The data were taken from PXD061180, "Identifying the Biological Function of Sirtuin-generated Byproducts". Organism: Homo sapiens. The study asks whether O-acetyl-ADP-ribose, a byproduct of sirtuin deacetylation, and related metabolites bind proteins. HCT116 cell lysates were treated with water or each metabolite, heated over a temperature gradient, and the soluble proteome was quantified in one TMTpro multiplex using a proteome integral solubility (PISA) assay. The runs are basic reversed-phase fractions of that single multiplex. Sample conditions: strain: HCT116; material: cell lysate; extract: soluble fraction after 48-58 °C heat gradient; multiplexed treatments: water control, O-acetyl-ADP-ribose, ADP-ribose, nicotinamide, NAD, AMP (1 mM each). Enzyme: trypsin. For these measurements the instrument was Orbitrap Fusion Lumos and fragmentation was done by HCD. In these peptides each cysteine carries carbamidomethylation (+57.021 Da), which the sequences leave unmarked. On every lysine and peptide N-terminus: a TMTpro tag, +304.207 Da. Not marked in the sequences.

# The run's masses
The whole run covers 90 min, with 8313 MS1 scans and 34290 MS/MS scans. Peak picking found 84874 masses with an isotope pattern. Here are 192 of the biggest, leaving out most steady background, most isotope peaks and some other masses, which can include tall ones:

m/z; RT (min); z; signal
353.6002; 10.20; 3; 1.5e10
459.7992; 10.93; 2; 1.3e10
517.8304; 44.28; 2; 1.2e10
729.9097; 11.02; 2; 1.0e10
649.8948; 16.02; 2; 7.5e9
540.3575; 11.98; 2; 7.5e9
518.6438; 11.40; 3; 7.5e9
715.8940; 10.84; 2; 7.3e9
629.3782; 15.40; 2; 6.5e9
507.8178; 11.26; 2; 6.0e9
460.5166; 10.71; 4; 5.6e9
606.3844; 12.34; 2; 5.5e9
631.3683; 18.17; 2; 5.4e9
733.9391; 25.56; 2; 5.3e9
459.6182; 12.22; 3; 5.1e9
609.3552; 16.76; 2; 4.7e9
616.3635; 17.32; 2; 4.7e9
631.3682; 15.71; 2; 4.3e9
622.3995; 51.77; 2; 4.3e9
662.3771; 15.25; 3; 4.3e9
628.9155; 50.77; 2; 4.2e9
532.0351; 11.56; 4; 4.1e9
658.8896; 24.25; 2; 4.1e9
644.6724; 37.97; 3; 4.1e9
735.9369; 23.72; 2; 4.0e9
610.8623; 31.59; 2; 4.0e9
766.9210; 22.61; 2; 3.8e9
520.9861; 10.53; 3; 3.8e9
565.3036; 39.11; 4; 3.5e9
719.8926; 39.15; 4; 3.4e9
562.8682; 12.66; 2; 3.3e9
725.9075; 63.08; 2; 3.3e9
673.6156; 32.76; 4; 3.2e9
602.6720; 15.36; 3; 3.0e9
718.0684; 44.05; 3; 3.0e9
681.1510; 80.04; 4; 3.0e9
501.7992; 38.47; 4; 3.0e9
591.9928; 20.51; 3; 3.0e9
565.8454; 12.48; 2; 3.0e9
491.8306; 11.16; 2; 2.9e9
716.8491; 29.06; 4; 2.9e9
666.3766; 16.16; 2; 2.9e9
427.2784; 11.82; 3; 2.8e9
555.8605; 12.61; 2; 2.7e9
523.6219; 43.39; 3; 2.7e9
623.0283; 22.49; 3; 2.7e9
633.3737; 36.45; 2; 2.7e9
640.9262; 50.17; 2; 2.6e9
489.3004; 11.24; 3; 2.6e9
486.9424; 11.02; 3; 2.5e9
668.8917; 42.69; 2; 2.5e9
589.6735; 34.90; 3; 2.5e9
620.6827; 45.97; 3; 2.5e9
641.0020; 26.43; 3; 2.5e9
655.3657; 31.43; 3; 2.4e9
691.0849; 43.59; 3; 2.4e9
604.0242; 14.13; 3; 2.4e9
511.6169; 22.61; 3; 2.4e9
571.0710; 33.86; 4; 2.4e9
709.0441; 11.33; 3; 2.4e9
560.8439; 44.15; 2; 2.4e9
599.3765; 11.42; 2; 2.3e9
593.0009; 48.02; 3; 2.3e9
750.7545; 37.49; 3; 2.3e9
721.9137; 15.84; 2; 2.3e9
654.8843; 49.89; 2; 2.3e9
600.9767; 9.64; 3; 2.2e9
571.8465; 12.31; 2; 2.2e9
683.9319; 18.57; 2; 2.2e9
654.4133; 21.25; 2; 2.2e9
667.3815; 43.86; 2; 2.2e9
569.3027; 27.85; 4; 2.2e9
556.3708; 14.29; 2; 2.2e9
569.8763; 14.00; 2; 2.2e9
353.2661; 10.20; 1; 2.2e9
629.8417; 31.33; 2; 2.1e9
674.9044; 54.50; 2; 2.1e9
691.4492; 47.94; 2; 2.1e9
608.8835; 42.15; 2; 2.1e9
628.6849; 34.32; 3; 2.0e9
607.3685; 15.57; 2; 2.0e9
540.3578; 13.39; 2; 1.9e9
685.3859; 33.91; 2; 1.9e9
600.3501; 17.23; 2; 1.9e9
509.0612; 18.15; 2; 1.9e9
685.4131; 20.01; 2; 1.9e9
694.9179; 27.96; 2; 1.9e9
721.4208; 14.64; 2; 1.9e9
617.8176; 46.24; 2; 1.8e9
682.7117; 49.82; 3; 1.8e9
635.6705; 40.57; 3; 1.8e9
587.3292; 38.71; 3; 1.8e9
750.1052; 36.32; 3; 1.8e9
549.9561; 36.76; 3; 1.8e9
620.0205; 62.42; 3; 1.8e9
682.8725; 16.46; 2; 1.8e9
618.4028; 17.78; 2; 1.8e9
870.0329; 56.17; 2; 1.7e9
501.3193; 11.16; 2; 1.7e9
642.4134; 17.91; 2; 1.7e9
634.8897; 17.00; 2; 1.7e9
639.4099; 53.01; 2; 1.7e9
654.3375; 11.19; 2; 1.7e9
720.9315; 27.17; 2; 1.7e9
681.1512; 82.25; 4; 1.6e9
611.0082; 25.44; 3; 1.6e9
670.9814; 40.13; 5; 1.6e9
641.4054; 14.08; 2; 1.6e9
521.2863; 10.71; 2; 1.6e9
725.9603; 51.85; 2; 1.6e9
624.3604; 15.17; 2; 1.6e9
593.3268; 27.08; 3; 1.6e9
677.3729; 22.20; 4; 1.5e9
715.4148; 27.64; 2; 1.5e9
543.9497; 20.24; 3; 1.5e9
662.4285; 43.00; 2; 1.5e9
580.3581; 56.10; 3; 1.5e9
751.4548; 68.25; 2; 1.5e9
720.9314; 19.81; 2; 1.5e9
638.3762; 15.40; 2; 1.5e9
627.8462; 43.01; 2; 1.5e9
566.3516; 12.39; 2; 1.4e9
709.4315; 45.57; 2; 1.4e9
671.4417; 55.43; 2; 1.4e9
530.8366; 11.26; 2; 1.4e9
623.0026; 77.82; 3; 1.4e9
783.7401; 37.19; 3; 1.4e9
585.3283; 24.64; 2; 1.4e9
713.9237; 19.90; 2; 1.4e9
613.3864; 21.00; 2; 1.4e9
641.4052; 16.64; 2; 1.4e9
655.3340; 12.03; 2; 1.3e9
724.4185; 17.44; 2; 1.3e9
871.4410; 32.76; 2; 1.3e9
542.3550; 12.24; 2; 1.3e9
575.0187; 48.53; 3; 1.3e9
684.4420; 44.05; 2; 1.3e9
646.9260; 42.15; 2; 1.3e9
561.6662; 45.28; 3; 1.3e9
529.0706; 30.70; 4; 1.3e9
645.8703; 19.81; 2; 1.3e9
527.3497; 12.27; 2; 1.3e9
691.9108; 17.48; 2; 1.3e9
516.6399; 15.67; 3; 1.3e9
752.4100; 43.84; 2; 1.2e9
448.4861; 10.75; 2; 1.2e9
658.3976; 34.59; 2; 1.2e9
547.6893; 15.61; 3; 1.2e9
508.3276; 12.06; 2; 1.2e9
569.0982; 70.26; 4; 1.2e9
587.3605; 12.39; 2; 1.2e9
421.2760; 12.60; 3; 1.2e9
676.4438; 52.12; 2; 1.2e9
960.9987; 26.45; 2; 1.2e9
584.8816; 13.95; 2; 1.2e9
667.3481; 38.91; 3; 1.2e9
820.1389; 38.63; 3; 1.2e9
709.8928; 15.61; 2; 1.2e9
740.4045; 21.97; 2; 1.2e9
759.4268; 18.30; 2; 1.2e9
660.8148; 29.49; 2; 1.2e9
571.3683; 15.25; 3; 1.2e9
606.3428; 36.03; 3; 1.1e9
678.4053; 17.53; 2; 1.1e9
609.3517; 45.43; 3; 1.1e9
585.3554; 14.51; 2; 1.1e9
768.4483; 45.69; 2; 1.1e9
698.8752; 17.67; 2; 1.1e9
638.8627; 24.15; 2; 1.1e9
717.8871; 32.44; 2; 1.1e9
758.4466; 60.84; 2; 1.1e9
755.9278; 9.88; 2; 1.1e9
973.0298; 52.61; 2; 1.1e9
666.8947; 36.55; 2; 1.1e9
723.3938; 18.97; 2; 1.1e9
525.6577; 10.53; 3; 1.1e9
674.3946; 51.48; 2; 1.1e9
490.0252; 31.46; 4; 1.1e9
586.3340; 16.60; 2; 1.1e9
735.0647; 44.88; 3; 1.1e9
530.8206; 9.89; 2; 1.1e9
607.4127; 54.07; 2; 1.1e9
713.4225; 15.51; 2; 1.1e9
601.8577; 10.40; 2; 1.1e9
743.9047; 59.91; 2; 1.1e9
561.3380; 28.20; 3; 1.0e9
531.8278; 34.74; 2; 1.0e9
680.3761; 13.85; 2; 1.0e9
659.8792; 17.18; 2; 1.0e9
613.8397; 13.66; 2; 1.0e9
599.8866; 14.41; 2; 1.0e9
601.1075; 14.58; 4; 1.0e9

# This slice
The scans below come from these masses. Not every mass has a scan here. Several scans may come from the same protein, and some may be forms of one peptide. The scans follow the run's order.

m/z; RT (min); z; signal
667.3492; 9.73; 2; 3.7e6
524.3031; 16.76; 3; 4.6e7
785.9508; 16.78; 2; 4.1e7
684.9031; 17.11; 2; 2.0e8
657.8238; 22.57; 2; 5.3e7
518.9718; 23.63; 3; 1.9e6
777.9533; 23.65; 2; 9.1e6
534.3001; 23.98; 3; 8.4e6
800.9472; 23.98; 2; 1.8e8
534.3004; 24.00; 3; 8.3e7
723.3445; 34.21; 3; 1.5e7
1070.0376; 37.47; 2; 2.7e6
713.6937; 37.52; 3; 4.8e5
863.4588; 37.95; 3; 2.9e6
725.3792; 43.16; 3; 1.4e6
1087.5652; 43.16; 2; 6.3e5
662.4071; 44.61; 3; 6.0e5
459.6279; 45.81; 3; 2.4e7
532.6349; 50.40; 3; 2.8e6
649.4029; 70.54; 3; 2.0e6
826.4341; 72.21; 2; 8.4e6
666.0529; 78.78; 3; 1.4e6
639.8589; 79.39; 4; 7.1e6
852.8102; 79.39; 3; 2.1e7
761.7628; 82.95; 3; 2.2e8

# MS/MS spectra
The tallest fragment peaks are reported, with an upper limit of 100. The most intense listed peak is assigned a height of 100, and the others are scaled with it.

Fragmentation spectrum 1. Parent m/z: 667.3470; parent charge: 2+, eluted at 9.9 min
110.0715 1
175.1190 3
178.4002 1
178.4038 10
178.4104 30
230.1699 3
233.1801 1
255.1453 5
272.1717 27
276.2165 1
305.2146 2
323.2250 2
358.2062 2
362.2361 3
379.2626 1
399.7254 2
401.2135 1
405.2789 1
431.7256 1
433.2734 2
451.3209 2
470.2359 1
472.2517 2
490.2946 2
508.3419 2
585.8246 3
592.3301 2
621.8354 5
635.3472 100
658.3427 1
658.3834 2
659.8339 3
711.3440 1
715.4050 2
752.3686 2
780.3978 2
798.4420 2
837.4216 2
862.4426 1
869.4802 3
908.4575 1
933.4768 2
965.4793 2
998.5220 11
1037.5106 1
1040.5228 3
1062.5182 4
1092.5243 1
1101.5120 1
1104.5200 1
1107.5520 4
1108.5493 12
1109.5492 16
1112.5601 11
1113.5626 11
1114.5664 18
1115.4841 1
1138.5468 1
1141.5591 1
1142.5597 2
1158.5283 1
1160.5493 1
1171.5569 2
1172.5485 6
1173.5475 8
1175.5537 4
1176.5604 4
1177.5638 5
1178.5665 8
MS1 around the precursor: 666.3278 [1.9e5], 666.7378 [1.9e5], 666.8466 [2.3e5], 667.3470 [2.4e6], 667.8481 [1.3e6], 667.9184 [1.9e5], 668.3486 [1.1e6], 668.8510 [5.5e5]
Hits:
  GAGPAGM(+15.99)AEPR (0.99)
From: Serine/threonine-protein kinase WNK2 (WNK2, Q9Y3S1)
Interpreted peaks:
635.3472 → prec-CH4SO++
272.1717 → y2
998.5220 → b9-CH4SO
255.1453 → y2-NH3
1062.5182 → b9
869.4802 → b8-CH4SO
362.2361 → b1
175.1190 → y1
305.2146 → whole tag
658.3834 → b5
798.4420 → b7-CH4SO
433.2734 → b2
490.2946 → b3
715.4050 → b6
837.4216 → y9-CH4SO
780.3978 → y8-CH4SO
472.2517 → y4
933.4768 → b8
1142.5597 → b10-H2O isotope
1141.5591 → b10-H2O
908.4575 → y10-CH4SO
405.2789 → a2
862.4426 → b7
401.2135 → y3
658.3427 → prec-H2O++

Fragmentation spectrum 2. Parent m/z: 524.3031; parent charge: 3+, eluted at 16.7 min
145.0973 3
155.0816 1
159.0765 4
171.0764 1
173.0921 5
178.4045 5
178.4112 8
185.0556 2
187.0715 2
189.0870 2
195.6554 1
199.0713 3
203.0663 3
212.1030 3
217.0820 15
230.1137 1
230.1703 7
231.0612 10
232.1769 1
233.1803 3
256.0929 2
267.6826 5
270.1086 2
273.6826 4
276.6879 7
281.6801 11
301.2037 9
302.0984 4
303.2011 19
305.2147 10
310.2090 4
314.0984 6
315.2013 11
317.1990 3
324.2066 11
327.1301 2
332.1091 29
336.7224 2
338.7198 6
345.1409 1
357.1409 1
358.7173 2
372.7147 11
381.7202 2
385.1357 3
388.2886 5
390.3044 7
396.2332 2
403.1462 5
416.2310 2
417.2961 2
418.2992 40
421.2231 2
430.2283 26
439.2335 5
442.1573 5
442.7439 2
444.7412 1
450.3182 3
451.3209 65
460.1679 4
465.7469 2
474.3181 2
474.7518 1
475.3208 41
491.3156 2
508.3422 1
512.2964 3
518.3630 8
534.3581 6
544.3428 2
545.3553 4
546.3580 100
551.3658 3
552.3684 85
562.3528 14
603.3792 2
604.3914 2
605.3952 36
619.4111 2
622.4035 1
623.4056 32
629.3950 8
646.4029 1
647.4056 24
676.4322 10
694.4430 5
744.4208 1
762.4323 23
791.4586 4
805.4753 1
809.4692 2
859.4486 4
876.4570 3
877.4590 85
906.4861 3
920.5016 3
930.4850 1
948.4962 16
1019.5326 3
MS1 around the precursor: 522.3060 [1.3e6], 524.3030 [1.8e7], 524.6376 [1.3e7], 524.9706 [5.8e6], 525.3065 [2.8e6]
Hits:
  IGATDDAATK (0.99)
From: Mesencephalic astrocyte-derived neurotrophic factor (MANF, P55145)
Interpreted peaks:
546.3580 → b3
877.4590 → b6
552.3684 → y2
451.3209 → y1
475.3208 → b2
418.2992 → b1
605.3952 → y3-H2O
623.4056 → y3
332.1091 → internal TDD
647.4056 → b4
762.4323 → b5
303.2011 → y3-H2O++
948.4962 → b7
217.0820 → internal TD
231.0612 → internal DD
305.2147 → whole tag
676.4322 → y4-H2O
518.3630 → a3
629.3950 → b4-H2O
390.3044 → a1
276.6879 → y2++
338.7198 → y4-H2O++
314.0984 → internal TDD-H2O
534.3581 → y2-H2O
173.0921 → internal AT
694.4430 → y4
267.6826 → y2-H2O++
403.1462 → internal ATDD
159.0765 → internal DA-CO
791.4586 → y5-H2O
859.4486 → b6-H2O
302.0984 → internal DDA
212.1030 → internal GAT-H2O
1019.5326 → b8
199.0713 → internal TD-H2O
203.0663 → internal DD-CO
145.0973 → internal AT-CO
906.4861 → y6-H2O
920.5016 → a7
187.0715 → internal DA
619.4111 → a4
189.0870 → internal TD-CO
809.4692 → y5
396.2332 → y5-H2O++
155.0816 → internal AT-H2O
345.1409 → internal GATD
744.4208 → b5-H2O
930.4850 → b7-H2O
230.1137 → internal GAT

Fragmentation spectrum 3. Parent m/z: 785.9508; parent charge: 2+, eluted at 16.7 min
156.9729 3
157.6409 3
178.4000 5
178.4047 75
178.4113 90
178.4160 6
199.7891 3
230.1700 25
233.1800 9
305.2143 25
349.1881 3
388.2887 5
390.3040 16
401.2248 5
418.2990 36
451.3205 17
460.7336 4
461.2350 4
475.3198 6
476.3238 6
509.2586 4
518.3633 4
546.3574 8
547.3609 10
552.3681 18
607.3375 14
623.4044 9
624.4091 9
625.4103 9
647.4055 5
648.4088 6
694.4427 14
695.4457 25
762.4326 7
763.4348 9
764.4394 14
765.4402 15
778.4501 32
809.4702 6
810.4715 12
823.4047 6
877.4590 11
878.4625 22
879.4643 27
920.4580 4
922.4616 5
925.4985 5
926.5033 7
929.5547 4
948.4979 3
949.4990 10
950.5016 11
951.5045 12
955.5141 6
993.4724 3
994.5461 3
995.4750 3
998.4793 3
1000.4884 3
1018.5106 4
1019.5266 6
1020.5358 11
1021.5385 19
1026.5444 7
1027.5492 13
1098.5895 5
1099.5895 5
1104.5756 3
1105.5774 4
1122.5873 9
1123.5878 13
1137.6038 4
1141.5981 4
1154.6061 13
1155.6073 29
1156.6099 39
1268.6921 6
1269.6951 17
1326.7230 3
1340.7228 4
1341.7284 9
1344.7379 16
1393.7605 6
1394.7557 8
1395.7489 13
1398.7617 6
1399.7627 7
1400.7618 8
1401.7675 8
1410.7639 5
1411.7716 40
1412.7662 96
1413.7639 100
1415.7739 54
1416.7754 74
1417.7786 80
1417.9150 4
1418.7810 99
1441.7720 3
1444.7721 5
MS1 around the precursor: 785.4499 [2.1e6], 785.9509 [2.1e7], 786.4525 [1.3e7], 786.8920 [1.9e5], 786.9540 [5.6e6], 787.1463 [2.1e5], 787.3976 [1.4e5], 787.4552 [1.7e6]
The same neutral mass as scan 2, in a different charge state and at about the same time. Recurring here: that scan's b6, b7, b8, y1, y2, y3, y4 and y5.
Hits:
  IGATDDAATK (0.90)
From: Mesencephalic astrocyte-derived neurotrophic factor (MANF, P55145)
Interpreted peaks:
418.2990 → b1
305.2143 → whole tag
552.3681 → y2
451.3205 → y1
390.3040 → a1
694.4427 → y4
877.4590 → b6
623.4044 → y3
546.3574 → b3
762.4326 → b5
809.4702 → y5
1019.5266 → b8
475.3198 → b2
647.4055 → b4
518.3633 → a3
948.4979 → b7

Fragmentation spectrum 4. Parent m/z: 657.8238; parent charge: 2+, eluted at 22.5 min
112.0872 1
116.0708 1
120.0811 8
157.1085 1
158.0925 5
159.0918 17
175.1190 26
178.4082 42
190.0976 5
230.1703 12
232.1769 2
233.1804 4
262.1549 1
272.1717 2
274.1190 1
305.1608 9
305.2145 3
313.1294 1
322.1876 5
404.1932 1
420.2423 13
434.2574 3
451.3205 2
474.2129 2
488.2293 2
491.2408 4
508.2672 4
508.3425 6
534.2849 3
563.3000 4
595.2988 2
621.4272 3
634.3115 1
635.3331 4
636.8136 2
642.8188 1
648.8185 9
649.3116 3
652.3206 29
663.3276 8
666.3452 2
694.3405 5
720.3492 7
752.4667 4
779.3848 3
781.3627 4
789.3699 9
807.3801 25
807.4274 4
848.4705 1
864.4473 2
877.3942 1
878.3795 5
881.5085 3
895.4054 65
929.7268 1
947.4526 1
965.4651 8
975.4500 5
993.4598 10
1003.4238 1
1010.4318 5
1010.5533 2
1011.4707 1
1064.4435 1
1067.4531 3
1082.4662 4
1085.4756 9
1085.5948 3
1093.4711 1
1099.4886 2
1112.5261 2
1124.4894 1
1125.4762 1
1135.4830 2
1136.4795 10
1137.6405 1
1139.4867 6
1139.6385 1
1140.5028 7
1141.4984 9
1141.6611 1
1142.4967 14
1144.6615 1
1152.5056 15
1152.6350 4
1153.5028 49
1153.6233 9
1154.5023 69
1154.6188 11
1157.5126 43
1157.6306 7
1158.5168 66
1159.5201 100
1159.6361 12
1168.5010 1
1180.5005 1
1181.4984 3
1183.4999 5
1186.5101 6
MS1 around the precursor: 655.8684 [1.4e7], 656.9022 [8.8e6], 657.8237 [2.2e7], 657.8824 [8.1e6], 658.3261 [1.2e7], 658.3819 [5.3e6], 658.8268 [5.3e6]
Hits:
  DNEGSWFR (0.99)
From: Protein NipSnap homolog 1 (NIPSNAP1, Q9BPW8)
Interpreted peaks:
895.4054 → y7
652.3206 → y5
175.1190 → y1
807.3801 → b5
159.0918 → imm(W)
420.2423 → b1
993.4598 → b6
305.1608 → y2-NH3
789.3699 → b5-H2O
648.8185 → prec-H2O++
965.4651 → a6
663.3276 → b3
120.0811 → imm(F)
720.3492 → b4
878.3795 → y7-NH3
322.1876 → y2
975.4500 → b6-H2O
158.0925 → y1-NH3
781.3627 → y6
491.2408 → y3-NH3
508.2672 → y3
635.3331 → a3
779.3848 → a5
305.2145 → whole tag
649.3116 → prec-NH3++
534.2849 → b2
595.2988 → y4
877.3942 → y7-H2O
112.0872 → imm(R-NH3)
634.3115 → y5-H2O
157.1085 → y1-H2O

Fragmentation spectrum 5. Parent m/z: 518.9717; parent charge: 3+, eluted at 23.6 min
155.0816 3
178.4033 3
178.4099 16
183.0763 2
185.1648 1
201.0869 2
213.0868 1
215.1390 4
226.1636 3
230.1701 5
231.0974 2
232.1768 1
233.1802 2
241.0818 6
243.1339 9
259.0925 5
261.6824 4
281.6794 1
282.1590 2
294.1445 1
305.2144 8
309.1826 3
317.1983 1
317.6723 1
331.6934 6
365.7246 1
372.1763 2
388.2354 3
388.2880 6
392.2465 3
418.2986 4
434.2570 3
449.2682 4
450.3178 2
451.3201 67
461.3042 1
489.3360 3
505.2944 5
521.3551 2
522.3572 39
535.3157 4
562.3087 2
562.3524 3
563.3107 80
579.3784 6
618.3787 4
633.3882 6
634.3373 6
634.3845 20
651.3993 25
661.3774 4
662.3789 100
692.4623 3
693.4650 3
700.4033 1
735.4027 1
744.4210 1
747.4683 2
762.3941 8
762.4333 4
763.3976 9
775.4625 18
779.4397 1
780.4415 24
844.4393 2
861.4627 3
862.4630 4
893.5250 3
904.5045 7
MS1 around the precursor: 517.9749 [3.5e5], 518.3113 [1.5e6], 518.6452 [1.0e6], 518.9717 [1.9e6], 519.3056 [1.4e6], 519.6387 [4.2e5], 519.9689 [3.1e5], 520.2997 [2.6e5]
Hits:
  SGNVLEEAK (0.99)
From: Tonsoku-like protein (TONSL, Q96HA7)
Interpreted peaks:
662.3789 → b4
563.3107 → b3
451.3201 → y1
522.3572 → y2
651.3993 → y3
780.4415 → y4
634.3845 → a4
775.4625 → b5
243.1339 → internal LE
305.2144 → whole tag
904.5045 → b6
633.3882 → y3-H2O
241.0818 → internal EE-H2O
259.0925 → internal EE
449.2682 → b2
261.6824 → y2++
762.4333 → y4-H2O
215.1390 → internal LE-CO
535.3157 → a3
392.2465 → b1
893.5250 → y5
226.1636 → y1++
231.0974 → internal EE-CO
747.4683 → a5
201.0869 → internal EA
183.0763 → internal EA-H2O
372.1763 → internal LEE
317.1983 → y3-H2O++

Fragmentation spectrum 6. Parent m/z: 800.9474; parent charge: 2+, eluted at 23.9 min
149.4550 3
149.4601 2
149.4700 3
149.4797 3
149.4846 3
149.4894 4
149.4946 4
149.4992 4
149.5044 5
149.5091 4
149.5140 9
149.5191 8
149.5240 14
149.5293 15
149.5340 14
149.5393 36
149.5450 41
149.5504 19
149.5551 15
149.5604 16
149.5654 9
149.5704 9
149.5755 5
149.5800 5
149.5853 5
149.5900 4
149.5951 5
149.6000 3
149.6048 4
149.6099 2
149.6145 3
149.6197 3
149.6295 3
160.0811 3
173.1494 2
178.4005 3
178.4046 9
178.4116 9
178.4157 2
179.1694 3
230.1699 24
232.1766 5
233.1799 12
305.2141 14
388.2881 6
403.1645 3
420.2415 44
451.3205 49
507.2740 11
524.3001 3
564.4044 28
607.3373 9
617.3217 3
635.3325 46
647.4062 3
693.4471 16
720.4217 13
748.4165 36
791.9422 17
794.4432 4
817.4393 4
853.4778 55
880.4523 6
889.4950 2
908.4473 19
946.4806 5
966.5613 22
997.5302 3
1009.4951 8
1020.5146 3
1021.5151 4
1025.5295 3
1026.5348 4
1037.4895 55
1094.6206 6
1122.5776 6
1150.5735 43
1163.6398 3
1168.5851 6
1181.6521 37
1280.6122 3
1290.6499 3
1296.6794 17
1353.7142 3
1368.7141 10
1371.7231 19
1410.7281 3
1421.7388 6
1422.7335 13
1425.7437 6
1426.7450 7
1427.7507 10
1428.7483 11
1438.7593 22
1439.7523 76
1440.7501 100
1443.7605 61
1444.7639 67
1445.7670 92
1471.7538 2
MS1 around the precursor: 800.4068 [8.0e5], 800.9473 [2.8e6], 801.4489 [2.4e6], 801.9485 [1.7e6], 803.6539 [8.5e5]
Hits:
  DSQICELK (0.99)
From: Mesencephalic astrocyte-derived neurotrophic factor (MANF, P55145) (or a close relative)
Interpreted peaks:
1037.4895 → b6
853.4778 → y4
451.3205 → y1
635.3325 → b3
420.2415 → b1
1150.5735 → b7
1181.6521 → y7
748.4165 → b4
564.4044 → y2
966.5613 → y5
908.4473 → b5
791.9422 → prec-H2O++
693.4471 → y3
305.2141 → whole tag
720.4217 → a4
507.2740 → b2
607.3373 → a3
1009.4951 → a6
1122.5776 → a7
1094.6206 → y6
880.4523 → a5
617.3217 → b3-H2O
403.1645 → internal ICE
1163.6398 → y7-H2O

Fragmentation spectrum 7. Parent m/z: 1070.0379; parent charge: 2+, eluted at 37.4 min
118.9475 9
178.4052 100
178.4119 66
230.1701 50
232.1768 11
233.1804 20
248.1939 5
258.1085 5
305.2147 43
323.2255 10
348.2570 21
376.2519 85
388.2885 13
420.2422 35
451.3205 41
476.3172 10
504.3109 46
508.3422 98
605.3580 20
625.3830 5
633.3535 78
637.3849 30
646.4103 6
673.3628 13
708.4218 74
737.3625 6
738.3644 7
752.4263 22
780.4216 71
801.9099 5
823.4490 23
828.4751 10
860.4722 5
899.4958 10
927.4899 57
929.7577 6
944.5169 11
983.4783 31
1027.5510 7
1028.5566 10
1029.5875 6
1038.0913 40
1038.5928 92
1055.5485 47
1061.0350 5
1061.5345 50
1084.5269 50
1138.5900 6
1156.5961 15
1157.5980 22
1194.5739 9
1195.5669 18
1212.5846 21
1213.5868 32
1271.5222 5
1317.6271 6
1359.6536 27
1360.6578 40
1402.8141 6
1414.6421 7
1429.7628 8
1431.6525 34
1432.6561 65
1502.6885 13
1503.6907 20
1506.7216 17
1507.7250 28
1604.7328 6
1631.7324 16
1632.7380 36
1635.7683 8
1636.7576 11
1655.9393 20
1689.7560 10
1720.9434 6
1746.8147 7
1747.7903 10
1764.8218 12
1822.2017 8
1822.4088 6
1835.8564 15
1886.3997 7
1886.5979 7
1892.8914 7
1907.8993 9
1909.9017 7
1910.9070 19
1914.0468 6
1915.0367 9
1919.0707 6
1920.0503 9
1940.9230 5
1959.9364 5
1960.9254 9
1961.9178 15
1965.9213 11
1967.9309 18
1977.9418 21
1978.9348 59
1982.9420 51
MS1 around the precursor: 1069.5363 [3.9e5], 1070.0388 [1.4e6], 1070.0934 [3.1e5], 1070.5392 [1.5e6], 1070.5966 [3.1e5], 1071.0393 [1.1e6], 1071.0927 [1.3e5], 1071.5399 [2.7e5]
Hits:
  AQEFFQTCDAEGK (0.99)
From: EF-hand calcium-binding domain-containing protein 4B (CRACR2A, Q9BSW2)
Interpreted peaks:
508.3422 → y2
376.2519 → b1
633.3535 → b3
708.4218 → y4
780.4216 → b4
927.4899 → b5
1084.5269 → y7
1055.5485 → b6
504.3109 → b2
305.2147 → whole tag
451.3205 → y1
1360.6578 → y9 isotope
1431.6525 → b9
983.4783 → y6
637.3849 → y3
1507.7250 → y10 isotope
1359.6536 → y9
823.4490 → y5
752.4263 → a4
348.2570 → a1
1212.5846 → y8
605.3580 → a3
1503.6907 → b10 isotope
1195.5669 → y8-NH3
1506.7216 → y10
1631.7324 → b11
1156.5961 → b7
1502.6885 → b10
899.4958 → a5
476.3172 → a2
1194.5739 → y8-H2O
1635.7683 → y11
1027.5510 → a6
1138.5900 → b7-H2O
258.1085 → internal QE
1061.0350 → prec-H2O++

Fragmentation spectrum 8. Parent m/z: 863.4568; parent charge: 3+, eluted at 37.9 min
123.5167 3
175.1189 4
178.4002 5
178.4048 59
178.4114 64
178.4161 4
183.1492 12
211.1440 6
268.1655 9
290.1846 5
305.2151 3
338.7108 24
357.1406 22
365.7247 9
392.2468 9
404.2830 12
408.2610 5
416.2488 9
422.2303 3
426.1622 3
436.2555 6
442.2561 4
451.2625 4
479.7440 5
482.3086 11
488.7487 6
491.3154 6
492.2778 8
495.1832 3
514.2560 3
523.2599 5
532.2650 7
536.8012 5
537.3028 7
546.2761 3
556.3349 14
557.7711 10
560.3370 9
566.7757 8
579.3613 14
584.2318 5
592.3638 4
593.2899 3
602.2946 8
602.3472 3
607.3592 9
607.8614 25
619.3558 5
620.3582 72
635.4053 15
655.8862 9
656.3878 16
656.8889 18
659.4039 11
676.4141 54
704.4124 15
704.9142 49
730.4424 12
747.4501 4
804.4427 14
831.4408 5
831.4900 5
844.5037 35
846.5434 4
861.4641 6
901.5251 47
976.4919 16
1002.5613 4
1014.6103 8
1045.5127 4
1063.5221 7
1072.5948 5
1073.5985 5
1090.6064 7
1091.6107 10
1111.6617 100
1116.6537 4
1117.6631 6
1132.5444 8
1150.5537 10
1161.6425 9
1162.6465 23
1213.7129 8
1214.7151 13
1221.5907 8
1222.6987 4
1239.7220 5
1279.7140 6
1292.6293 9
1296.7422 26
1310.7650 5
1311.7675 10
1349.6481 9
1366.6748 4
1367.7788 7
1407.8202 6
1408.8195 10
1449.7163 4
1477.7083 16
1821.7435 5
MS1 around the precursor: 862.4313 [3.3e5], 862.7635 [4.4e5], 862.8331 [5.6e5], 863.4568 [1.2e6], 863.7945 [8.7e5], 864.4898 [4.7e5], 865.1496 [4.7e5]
Hits:
  VSEPSGDSSAAGQPLGPAPPPPIR (0.99)
From: Tonsoku-like protein (TONSL, Q96HA7)
Interpreted peaks:
1111.6617 → y11
620.3582 → b3
676.4141 → y6
901.5251 → y9
844.5037 → y8
1296.7422 → y13
338.7108 → y6++
357.1406 → internal PSGD
976.4919 → b7
1477.7083 → b13
556.3349 → y11++
579.3613 → y5
804.4427 → b5
404.2830 → b1
183.1492 → internal PL-CO
482.3086 → y4
1150.5537 → b9
268.1655 → internal PLG
1292.6293 → b11
1349.6481 → b12
1132.5444 → b9-H2O
1014.6103 → y10
1221.5907 → b10
1367.7788 → y14
1063.5221 → b8
491.3154 → b2
861.4641 → b6
436.2555 → internal PLGPA
1279.7140 → y13-NH3
211.1440 → internal PL
290.1846 → y5++
1239.7220 → y12
175.1189 → y1
1449.7163 → a13
592.3638 → a3
451.2625 → y9++
747.4501 → y7
1045.5127 → b8-H2O
1222.6987 → y12-NH3
602.3472 → b3-H2O
305.2151 → whole tag

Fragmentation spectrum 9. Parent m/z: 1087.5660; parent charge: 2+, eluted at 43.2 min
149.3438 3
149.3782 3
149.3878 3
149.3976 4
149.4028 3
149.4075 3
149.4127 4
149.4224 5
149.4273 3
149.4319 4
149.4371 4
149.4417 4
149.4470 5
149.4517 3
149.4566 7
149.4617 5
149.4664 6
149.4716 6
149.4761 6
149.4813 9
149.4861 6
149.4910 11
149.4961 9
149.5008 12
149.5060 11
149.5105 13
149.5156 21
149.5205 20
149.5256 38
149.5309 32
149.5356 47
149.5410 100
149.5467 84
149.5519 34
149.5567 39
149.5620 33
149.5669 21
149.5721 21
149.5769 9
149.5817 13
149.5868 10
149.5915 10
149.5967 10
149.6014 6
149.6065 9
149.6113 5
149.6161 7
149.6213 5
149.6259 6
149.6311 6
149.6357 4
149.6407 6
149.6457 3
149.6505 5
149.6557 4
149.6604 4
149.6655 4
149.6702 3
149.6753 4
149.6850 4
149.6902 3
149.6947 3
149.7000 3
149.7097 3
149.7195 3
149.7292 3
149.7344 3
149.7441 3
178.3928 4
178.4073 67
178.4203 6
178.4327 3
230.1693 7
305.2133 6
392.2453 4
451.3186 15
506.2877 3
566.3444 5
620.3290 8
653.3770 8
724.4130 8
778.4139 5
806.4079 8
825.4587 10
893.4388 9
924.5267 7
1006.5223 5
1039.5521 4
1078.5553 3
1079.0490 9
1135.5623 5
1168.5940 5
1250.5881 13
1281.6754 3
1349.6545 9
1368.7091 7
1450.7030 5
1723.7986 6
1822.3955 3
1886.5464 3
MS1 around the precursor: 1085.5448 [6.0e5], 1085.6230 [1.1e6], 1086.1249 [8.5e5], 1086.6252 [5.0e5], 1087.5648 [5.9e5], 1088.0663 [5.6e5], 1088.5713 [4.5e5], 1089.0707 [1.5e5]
Hits:
  SNNWSLEDVTASDK (0.90)
From: Maternal embryonic leucine zipper kinase (MELK, Q14680)
Interpreted peaks:
451.3186 → y1
1250.5881 → b8
825.4587 → y5
893.4388 → b5
1079.0490 → prec-NH3++
1349.6545 → b9
653.3770 → y3
724.4130 → y4
620.3290 → b3
806.4079 → b4
1368.7091 → y10
924.5267 → y6
305.2133 → whole tag
1723.7986 → b13
1006.5223 → b6
1135.5623 → b7
1168.5940 → y8
566.3444 → y2
1450.7030 → b10
778.4139 → a4
392.2453 → b1
1039.5521 → y7
1281.6754 → y9
506.2877 → b2
1078.5553 → prec-H2O++

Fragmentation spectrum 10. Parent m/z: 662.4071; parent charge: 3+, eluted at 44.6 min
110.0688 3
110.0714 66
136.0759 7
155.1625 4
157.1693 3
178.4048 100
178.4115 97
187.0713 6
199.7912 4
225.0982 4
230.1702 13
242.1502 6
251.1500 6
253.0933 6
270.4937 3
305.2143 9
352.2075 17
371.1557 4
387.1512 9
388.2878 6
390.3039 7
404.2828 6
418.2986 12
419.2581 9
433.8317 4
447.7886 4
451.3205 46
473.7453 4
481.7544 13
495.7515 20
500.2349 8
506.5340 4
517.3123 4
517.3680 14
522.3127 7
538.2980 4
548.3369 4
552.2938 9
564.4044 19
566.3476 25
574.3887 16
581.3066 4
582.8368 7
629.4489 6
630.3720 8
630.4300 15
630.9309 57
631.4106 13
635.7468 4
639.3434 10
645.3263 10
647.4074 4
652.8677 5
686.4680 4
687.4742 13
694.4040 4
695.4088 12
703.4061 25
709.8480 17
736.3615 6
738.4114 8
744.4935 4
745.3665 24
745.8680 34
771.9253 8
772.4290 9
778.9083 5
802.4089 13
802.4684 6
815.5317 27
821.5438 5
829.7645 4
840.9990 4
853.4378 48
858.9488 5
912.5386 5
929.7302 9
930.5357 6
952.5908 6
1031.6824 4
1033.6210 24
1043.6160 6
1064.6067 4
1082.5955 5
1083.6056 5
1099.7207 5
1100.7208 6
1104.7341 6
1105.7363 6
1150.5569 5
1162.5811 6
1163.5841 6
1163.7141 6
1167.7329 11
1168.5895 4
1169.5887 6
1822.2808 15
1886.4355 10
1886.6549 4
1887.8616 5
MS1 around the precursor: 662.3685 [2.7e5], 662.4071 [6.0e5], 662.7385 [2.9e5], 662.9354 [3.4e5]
Hits:
  VGILQHPDGTVLK (0.98)
From: Inositol polyphosphate multikinase (IPMK, Q8NFU5)
Interpreted peaks:
110.0714 → imm(H)
451.3205 → y1
815.5317 → b5
1033.6210 → y7
564.4044 → y2
574.3887 → b3
687.4742 → b4
305.2143 → whole tag
582.8368 → b8++
404.2828 → b1
952.5908 → b6
821.5438 → y5
652.8677 → b10-H2O++
371.1557 → internal PDGT
517.3123 → y7++

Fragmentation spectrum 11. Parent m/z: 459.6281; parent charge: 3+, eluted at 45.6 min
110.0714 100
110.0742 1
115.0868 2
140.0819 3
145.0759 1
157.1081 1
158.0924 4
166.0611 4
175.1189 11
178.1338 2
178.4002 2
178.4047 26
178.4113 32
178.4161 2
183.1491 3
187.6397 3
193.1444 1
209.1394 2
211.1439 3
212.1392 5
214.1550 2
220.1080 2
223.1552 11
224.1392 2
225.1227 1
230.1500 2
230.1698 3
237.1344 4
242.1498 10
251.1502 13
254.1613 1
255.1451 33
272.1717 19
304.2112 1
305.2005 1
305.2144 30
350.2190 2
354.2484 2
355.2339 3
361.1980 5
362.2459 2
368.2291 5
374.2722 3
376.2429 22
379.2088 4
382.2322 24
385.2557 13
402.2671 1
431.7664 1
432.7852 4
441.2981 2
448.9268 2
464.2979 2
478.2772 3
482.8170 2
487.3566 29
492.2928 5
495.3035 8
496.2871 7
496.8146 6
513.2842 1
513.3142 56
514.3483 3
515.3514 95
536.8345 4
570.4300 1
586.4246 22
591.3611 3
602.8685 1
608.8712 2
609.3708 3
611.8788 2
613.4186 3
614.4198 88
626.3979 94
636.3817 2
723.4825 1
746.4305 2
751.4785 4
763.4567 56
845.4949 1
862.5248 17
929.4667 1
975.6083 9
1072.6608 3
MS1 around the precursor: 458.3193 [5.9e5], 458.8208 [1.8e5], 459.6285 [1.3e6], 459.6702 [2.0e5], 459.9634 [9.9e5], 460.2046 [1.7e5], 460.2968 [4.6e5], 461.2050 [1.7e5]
Hits:
  PLVHLQLPR (0.99)
From: TBC1 domain family member 23 (TBC1D23, Q9NUY8)
Interpreted peaks:
110.0714 → imm(H)
515.3514 → b2
626.3979 → y5
614.4198 → b3
513.3142 → y4
763.4567 → y6
255.1451 → y2-NH3
305.2144 → whole tag
487.3566 → a2
382.2322 → y6++
376.2429 → b4++
586.4246 → a3
272.1717 → y2
862.5248 → y7
385.2557 → y3
251.1502 → internal HL
223.1552 → internal HL-CO
175.1189 → y1
242.1498 → internal LQ
975.6083 → y8
495.3035 → y4-H2O
496.2871 → y4-NH3
496.8146 → b6++
368.2291 → y3-NH3
492.2928 → internal HLQL
432.7852 → b5++
237.1344 → internal VH
158.0924 → y1-NH3
751.4785 → b4
379.2088 → internal HLQ
211.1439 → internal LP
609.3708 → y5-NH3
183.1491 → internal LP-CO
478.2772 → internal VHLQ
355.2339 → internal LQL
374.2722 → a1
746.4305 → y6-NH3
214.1550 → internal LQ-CO
350.2190 → internal LVH
209.1394 → internal VH-CO
723.4825 → a4
402.2671 → b1
431.7664 → y7++
254.1613 → y2-H2O
845.4949 → y7-NH3
157.1081 → y1-H2O

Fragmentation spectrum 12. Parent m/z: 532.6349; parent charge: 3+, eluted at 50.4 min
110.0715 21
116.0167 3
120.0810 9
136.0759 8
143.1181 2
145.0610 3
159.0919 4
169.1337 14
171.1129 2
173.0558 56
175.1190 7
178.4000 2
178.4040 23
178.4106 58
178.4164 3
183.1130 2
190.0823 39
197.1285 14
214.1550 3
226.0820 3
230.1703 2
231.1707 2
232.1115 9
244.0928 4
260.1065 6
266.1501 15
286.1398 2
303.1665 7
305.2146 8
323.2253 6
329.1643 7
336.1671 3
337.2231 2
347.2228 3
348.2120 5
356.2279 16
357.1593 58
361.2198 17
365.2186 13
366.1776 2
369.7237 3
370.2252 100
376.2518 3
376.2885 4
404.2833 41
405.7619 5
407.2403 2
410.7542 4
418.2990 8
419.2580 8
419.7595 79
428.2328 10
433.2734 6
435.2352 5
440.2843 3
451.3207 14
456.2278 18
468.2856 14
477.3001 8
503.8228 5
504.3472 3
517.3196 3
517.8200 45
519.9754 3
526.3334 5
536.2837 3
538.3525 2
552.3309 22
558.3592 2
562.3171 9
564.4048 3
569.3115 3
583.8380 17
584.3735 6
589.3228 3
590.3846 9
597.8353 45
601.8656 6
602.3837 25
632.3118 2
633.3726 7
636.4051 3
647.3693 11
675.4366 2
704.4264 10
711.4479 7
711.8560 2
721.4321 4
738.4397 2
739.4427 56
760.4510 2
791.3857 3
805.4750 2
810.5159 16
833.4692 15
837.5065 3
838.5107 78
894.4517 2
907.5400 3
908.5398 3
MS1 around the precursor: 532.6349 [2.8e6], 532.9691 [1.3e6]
Hits:
  VPTHVPVCVLGN (0.99)
From: Rab-like protein 6 (RABL6, Q3YEC7)
Interpreted peaks:
370.2252 → b4++
419.7595 → b5++
838.5107 → b5
357.1593 → internal PVC
173.0558 → y2-NH3
739.4427 → b4
517.8200 → b7++
597.8353 → b8++
404.2833 → b1
190.0823 → y2
602.3837 → b3
110.0715 → imm(H)
456.2278 → internal VPVC
361.2198 → b4-H2O++
810.5159 → a5
197.1285 → internal VP
468.2856 → b6++
169.1337 → internal VP-CO
647.3693 → b9++
232.1115 → internal VC-CO
305.2146 → whole tag
303.1665 → y3
711.4479 → a4
260.1065 → internal VC
584.3735 → b3-H2O
435.2352 → internal PTHV
410.7542 → b5-H2O++
721.4321 → b4-H2O
376.2885 → a1
336.1671 → internal PTH
569.3115 → internal PVCVL
171.1129 → internal LG
286.1398 → y3-NH3
143.1181 → internal LG-CO

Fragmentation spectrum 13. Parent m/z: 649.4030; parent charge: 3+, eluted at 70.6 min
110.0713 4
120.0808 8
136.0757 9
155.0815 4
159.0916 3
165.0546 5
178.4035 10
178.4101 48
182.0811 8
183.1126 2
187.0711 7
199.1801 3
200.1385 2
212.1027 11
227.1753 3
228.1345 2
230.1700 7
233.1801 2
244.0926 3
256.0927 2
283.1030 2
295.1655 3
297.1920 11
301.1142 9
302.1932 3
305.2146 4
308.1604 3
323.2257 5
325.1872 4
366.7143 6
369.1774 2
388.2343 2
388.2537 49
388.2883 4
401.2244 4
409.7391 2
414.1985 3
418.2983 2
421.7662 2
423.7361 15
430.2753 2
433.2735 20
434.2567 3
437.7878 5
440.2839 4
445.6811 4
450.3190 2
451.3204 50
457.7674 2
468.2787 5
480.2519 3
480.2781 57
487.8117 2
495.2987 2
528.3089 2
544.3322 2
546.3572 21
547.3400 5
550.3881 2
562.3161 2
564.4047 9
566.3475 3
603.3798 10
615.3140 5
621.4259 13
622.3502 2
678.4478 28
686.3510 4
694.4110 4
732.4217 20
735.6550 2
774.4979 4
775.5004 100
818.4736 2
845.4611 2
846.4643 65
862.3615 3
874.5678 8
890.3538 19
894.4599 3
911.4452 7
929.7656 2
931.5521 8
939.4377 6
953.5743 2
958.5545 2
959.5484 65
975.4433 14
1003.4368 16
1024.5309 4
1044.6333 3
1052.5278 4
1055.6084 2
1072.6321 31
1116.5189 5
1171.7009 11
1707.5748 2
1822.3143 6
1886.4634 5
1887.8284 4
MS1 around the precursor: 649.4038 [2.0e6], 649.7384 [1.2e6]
Hits:
  QIGENLIVPGGIK (0.99)
From: Dihydropyrimidinase-related protein 4 (DPYSL4, O14531)
Interpreted peaks:
775.5004 → y5
846.4643 → b5
959.5484 → b6
451.3204 → y1
388.2537 → y5++
1072.6321 → b7
678.4478 → y4
546.3572 → b2
433.2735 → b1
732.4217 → b4
621.4259 → y3
212.1027 → internal PGG
1171.7009 → b8
603.3798 → b3
301.1142 → internal GEN
564.4047 → y2
874.5678 → y6
931.5521 → a6
187.0711 → internal GE
437.7878 → y6++
155.0815 → internal PG
325.1872 → internal PGGI
440.2839 → internal NLIV
305.2146 → whole tag
414.1985 → internal IGEN
199.1801 → internal LI-CO
1044.6333 → a7
244.0926 → internal EN
227.1753 → internal LI
1055.6084 → b7-NH3
228.1345 → internal NL
818.4736 → a5
283.1030 → internal GEN-H2O
200.1385 → internal NL-CO

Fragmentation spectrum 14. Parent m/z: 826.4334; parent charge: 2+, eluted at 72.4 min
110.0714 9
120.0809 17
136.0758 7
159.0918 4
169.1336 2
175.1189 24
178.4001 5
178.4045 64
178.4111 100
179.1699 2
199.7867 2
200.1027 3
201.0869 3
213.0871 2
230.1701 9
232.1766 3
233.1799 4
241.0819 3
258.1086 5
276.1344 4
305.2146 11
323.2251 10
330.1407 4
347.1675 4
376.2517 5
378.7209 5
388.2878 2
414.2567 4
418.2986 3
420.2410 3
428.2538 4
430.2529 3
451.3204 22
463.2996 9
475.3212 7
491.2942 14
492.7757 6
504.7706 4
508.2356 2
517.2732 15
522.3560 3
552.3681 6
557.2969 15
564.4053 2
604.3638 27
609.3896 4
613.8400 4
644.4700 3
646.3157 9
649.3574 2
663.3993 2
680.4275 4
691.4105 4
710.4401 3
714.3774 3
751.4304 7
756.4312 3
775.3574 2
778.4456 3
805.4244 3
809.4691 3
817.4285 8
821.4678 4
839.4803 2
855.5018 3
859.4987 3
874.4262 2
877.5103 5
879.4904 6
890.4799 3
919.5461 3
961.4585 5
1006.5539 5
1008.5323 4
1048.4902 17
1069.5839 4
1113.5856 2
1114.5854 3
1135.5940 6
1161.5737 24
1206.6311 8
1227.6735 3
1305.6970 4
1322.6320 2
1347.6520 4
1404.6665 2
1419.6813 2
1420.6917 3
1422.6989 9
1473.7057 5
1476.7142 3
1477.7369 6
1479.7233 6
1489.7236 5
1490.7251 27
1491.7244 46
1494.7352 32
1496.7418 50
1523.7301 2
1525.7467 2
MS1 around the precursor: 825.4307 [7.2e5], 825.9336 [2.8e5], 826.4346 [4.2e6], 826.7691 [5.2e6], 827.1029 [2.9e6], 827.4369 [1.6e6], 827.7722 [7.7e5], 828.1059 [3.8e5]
Hits:
  WLSSVEEAVGDR (0.99)
From: EF-hand calcium-binding domain-containing protein 4B (CRACR2A, Q9BSW2)
Interpreted peaks:
1161.5737 → y11
175.1189 → y1
1048.4902 → y10
517.2732 → y5
491.2942 → b1
305.2146 → whole tag
646.3157 → y6
463.2996 → a1
817.4285 → prec-H2O++
1206.6311 → b8
1135.5940 → b7
1477.7369 → b11
877.5103 → b5
1006.5539 → b6
961.4585 → y9
1305.6970 → b9
159.0918 → imm(W)
330.1407 → y3-NH3
347.1675 → y3
691.4105 → b3
778.4456 → b4
859.4987 → b5-H2O
874.4262 → y8
775.3574 → y7

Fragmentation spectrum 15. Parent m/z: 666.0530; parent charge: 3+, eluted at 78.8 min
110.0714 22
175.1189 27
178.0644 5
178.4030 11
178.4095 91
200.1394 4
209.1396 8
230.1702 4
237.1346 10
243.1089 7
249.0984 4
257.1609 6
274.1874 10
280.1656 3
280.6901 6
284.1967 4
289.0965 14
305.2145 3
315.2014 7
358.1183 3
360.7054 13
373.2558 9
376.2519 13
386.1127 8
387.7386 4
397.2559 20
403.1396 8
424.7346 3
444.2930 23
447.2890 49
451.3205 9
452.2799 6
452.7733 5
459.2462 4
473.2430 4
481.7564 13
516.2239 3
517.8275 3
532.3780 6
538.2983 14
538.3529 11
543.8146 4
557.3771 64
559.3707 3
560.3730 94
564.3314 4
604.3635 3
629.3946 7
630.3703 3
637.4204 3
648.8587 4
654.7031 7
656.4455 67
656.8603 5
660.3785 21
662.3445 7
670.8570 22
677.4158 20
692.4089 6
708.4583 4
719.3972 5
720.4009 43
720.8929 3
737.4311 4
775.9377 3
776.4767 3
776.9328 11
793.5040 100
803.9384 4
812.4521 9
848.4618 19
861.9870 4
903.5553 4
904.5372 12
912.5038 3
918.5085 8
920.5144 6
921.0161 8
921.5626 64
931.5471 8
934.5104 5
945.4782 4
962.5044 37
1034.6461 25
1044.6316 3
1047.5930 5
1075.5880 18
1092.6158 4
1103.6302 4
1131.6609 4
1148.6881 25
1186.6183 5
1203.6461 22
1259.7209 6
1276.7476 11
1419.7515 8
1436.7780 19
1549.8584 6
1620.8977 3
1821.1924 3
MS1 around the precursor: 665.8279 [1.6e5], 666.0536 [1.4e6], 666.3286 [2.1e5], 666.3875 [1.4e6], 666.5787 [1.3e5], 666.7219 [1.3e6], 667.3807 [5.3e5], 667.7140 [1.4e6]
Hits:
  AAICQNLQHVLAVVR (0.99)
From: Tonsoku-like protein (TONSL, Q96HA7)
Interpreted peaks:
793.5040 → y7
560.3730 → b3
656.4455 → y6
921.5626 → y8
557.3771 → y5
447.2890 → b2
720.4009 → b4
962.5044 → b6
175.1189 → y1
1148.6881 → y10
1034.6461 → y9
444.2930 → y4
1203.6461 → b8
670.8570 → b9++
110.0714 → imm(H)
660.3785 → prec-NH3+++
397.2559 → y7++
1436.7780 → y12
848.4618 → b5
1075.5880 → b7
289.0965 → internal CQ
376.2519 → b1
904.5372 → y8-NH3
1276.7476 → y11
776.9328 → b11++
237.1346 → internal HV
274.1874 → y2
812.4521 → b12++
373.2558 → y3
209.1396 → internal HV-CO
403.1396 → internal CQN
1419.7515 → y12-NH3
662.3445 → b9-NH3++
243.1089 → internal QN
532.3780 → a3
257.1609 → y2-NH3
1259.7209 → y11-NH3
1549.8584 → y13
692.4089 → a4
452.7733 → y8-NH3++
1047.5930 → a7
934.5104 → a6
1186.6183 → b8-NH3
861.9870 → b13++
1131.6609 → y10-NH3
945.4782 → b6-NH3
284.1967 → internal VLA
803.9384 → b12-NH3++
776.4767 → y7-NH3
1620.8977 → y14
517.8275 → y9++
305.2145 → whole tag
630.3703 → y11-NH3++
516.2239 → internal ICQN

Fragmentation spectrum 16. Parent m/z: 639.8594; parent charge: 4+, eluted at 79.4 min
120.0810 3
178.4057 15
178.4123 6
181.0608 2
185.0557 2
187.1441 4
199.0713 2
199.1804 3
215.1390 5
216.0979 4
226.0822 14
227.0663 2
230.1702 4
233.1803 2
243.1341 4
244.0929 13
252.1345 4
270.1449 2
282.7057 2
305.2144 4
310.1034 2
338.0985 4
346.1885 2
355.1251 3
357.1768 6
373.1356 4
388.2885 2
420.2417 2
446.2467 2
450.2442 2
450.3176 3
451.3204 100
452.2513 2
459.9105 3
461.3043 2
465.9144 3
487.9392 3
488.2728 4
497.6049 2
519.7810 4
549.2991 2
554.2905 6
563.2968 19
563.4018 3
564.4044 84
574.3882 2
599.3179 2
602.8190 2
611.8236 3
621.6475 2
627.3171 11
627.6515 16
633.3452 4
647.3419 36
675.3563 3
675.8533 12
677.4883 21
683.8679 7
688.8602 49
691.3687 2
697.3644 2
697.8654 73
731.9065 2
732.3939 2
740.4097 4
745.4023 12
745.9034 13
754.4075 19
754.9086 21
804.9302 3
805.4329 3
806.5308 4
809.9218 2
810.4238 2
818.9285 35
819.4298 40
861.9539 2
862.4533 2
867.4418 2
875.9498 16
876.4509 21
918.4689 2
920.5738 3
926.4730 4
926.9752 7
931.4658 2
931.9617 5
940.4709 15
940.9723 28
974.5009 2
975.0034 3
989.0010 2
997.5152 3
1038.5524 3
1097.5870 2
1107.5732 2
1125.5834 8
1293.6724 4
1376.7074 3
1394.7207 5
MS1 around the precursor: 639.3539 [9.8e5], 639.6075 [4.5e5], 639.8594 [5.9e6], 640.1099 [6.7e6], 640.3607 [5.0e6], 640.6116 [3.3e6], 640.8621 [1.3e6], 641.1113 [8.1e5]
Hits:
  DRDVTFSPATIENELIK (0.99)
From: Mesencephalic astrocyte-derived neurotrophic factor (MANF, P55145)
Interpreted peaks:
451.3204 → y1
564.4044 → y2
697.8654 → b10++
688.8602 → b10-H2O++
819.4298 → b12++ isotope
647.3419 → b9++
818.9285 → b12++
940.9723 → b14++ isotope
876.4509 → b13++ isotope
677.4883 → y3
754.9086 → b11++ isotope
754.4075 → b11++
563.2968 → b7++
875.9498 → b13++
940.4709 → b14++
226.0822 → internal EN-H2O
244.0929 → internal EN
745.9034 → b11-H2O++ isotope
745.4023 → b11-H2O++
1125.5834 → b7
554.2905 → b7-H2O++
357.1768 → internal IEN
1394.7207 → b10
215.1390 → internal TI
931.9617 → b14-NH3++
519.7810 → b6++
252.1345 → internal PAT-H2O
187.1441 → internal TI-CO
216.0979 → internal EN-CO
305.2144 → whole tag
1293.6724 → b9
806.5308 → y4
243.1341 → internal IE
373.1356 → internal ENE
611.8236 → b8++
355.1251 → internal ENE-H2O
920.5738 → y5
1376.7074 → b10-H2O
1038.5524 → b6
120.0810 → imm(F)
346.1885 → b3++
282.7057 → y2++
867.4418 → b13-NH3++
270.1449 → internal PAT
420.2417 → b1
691.3687 → b3
602.8190 → b8-H2O++
810.4238 → b12-H2O++ isotope
1107.5732 → b7-H2O
931.4658 → b14-H2O++
446.2467 → b5++
809.9218 → b12-H2O++
1097.5870 → a7

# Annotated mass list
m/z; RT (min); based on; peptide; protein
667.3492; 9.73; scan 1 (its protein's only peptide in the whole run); GAGPAGM(+15.99)AEPR; WNK2 (rests on one peptide)
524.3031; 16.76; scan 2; IGATDDAATK; MANF
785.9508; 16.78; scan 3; IGATDDAATK; MANF
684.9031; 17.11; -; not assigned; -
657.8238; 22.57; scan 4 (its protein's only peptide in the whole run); DNEGSWFR; NIPSNAP1 (rests on one peptide)
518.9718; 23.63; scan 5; SGNVLEEAK; TONSL
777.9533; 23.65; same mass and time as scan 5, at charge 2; SGNVLEEAK; TONSL
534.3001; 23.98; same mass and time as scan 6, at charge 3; DSQICELK; MANF (or a close relative)
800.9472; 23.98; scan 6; DSQICELK; MANF (or a close relative)
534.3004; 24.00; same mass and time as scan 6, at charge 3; DSQICELK; MANF (or a close relative)
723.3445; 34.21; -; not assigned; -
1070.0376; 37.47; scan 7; AQEFFQTCDAEGK; CRACR2A
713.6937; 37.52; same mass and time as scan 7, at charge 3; AQEFFQTCDAEGK; CRACR2A
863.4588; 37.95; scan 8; VSEPSGDSSAAGQPLGPAPPPPIR; TONSL
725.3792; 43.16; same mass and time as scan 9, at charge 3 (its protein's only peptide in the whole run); SNNWSLEDVTASDK; MELK (rests on one peptide)
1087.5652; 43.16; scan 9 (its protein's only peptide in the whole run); SNNWSLEDVTASDK; MELK (rests on one peptide)
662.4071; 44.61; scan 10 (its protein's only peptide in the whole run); VGILQHPDGTVLK; IPMK (rests on one peptide)
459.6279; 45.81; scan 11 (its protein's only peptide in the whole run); PLVHLQLPR; TBC1D23 (rests on one peptide)
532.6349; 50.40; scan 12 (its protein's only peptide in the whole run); VPTHVPVCVLGN; RABL6 (rests on one peptide)
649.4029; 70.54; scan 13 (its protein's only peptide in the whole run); QIGENLIVPGGIK; DPYSL4 (rests on one peptide)
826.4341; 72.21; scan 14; WLSSVEEAVGDR; CRACR2A
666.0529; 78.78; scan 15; AAICQNLQHVLAVVR; TONSL
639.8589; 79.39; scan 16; DRDVTFSPATIENELIK; MANF
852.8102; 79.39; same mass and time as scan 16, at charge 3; DRDVTFSPATIENELIK; MANF
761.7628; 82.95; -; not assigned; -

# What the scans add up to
- Scans 2, 3, 6 and 16: 3 peptides of Mesencephalic astrocyte-derived neurotrophic factor (MANF, P55145). These scans cover residues 46-62, 78-87 and 113-120 of its 182 residues. 1 of the peptides could also come from a close relative.
- Scans 5, 8 and 15: 3 peptides of Tonsoku-like protein (TONSL, Q96HA7). These scans cover residues 280-294, 383-391 and 911-934 of its 1378 residues.
- Scans 7 and 14: 2 peptides of EF-hand calcium-binding domain-containing protein 4B (CRACR2A, Q9BSW2). These scans cover residues 55-67 and 639-650 of its 731 residues.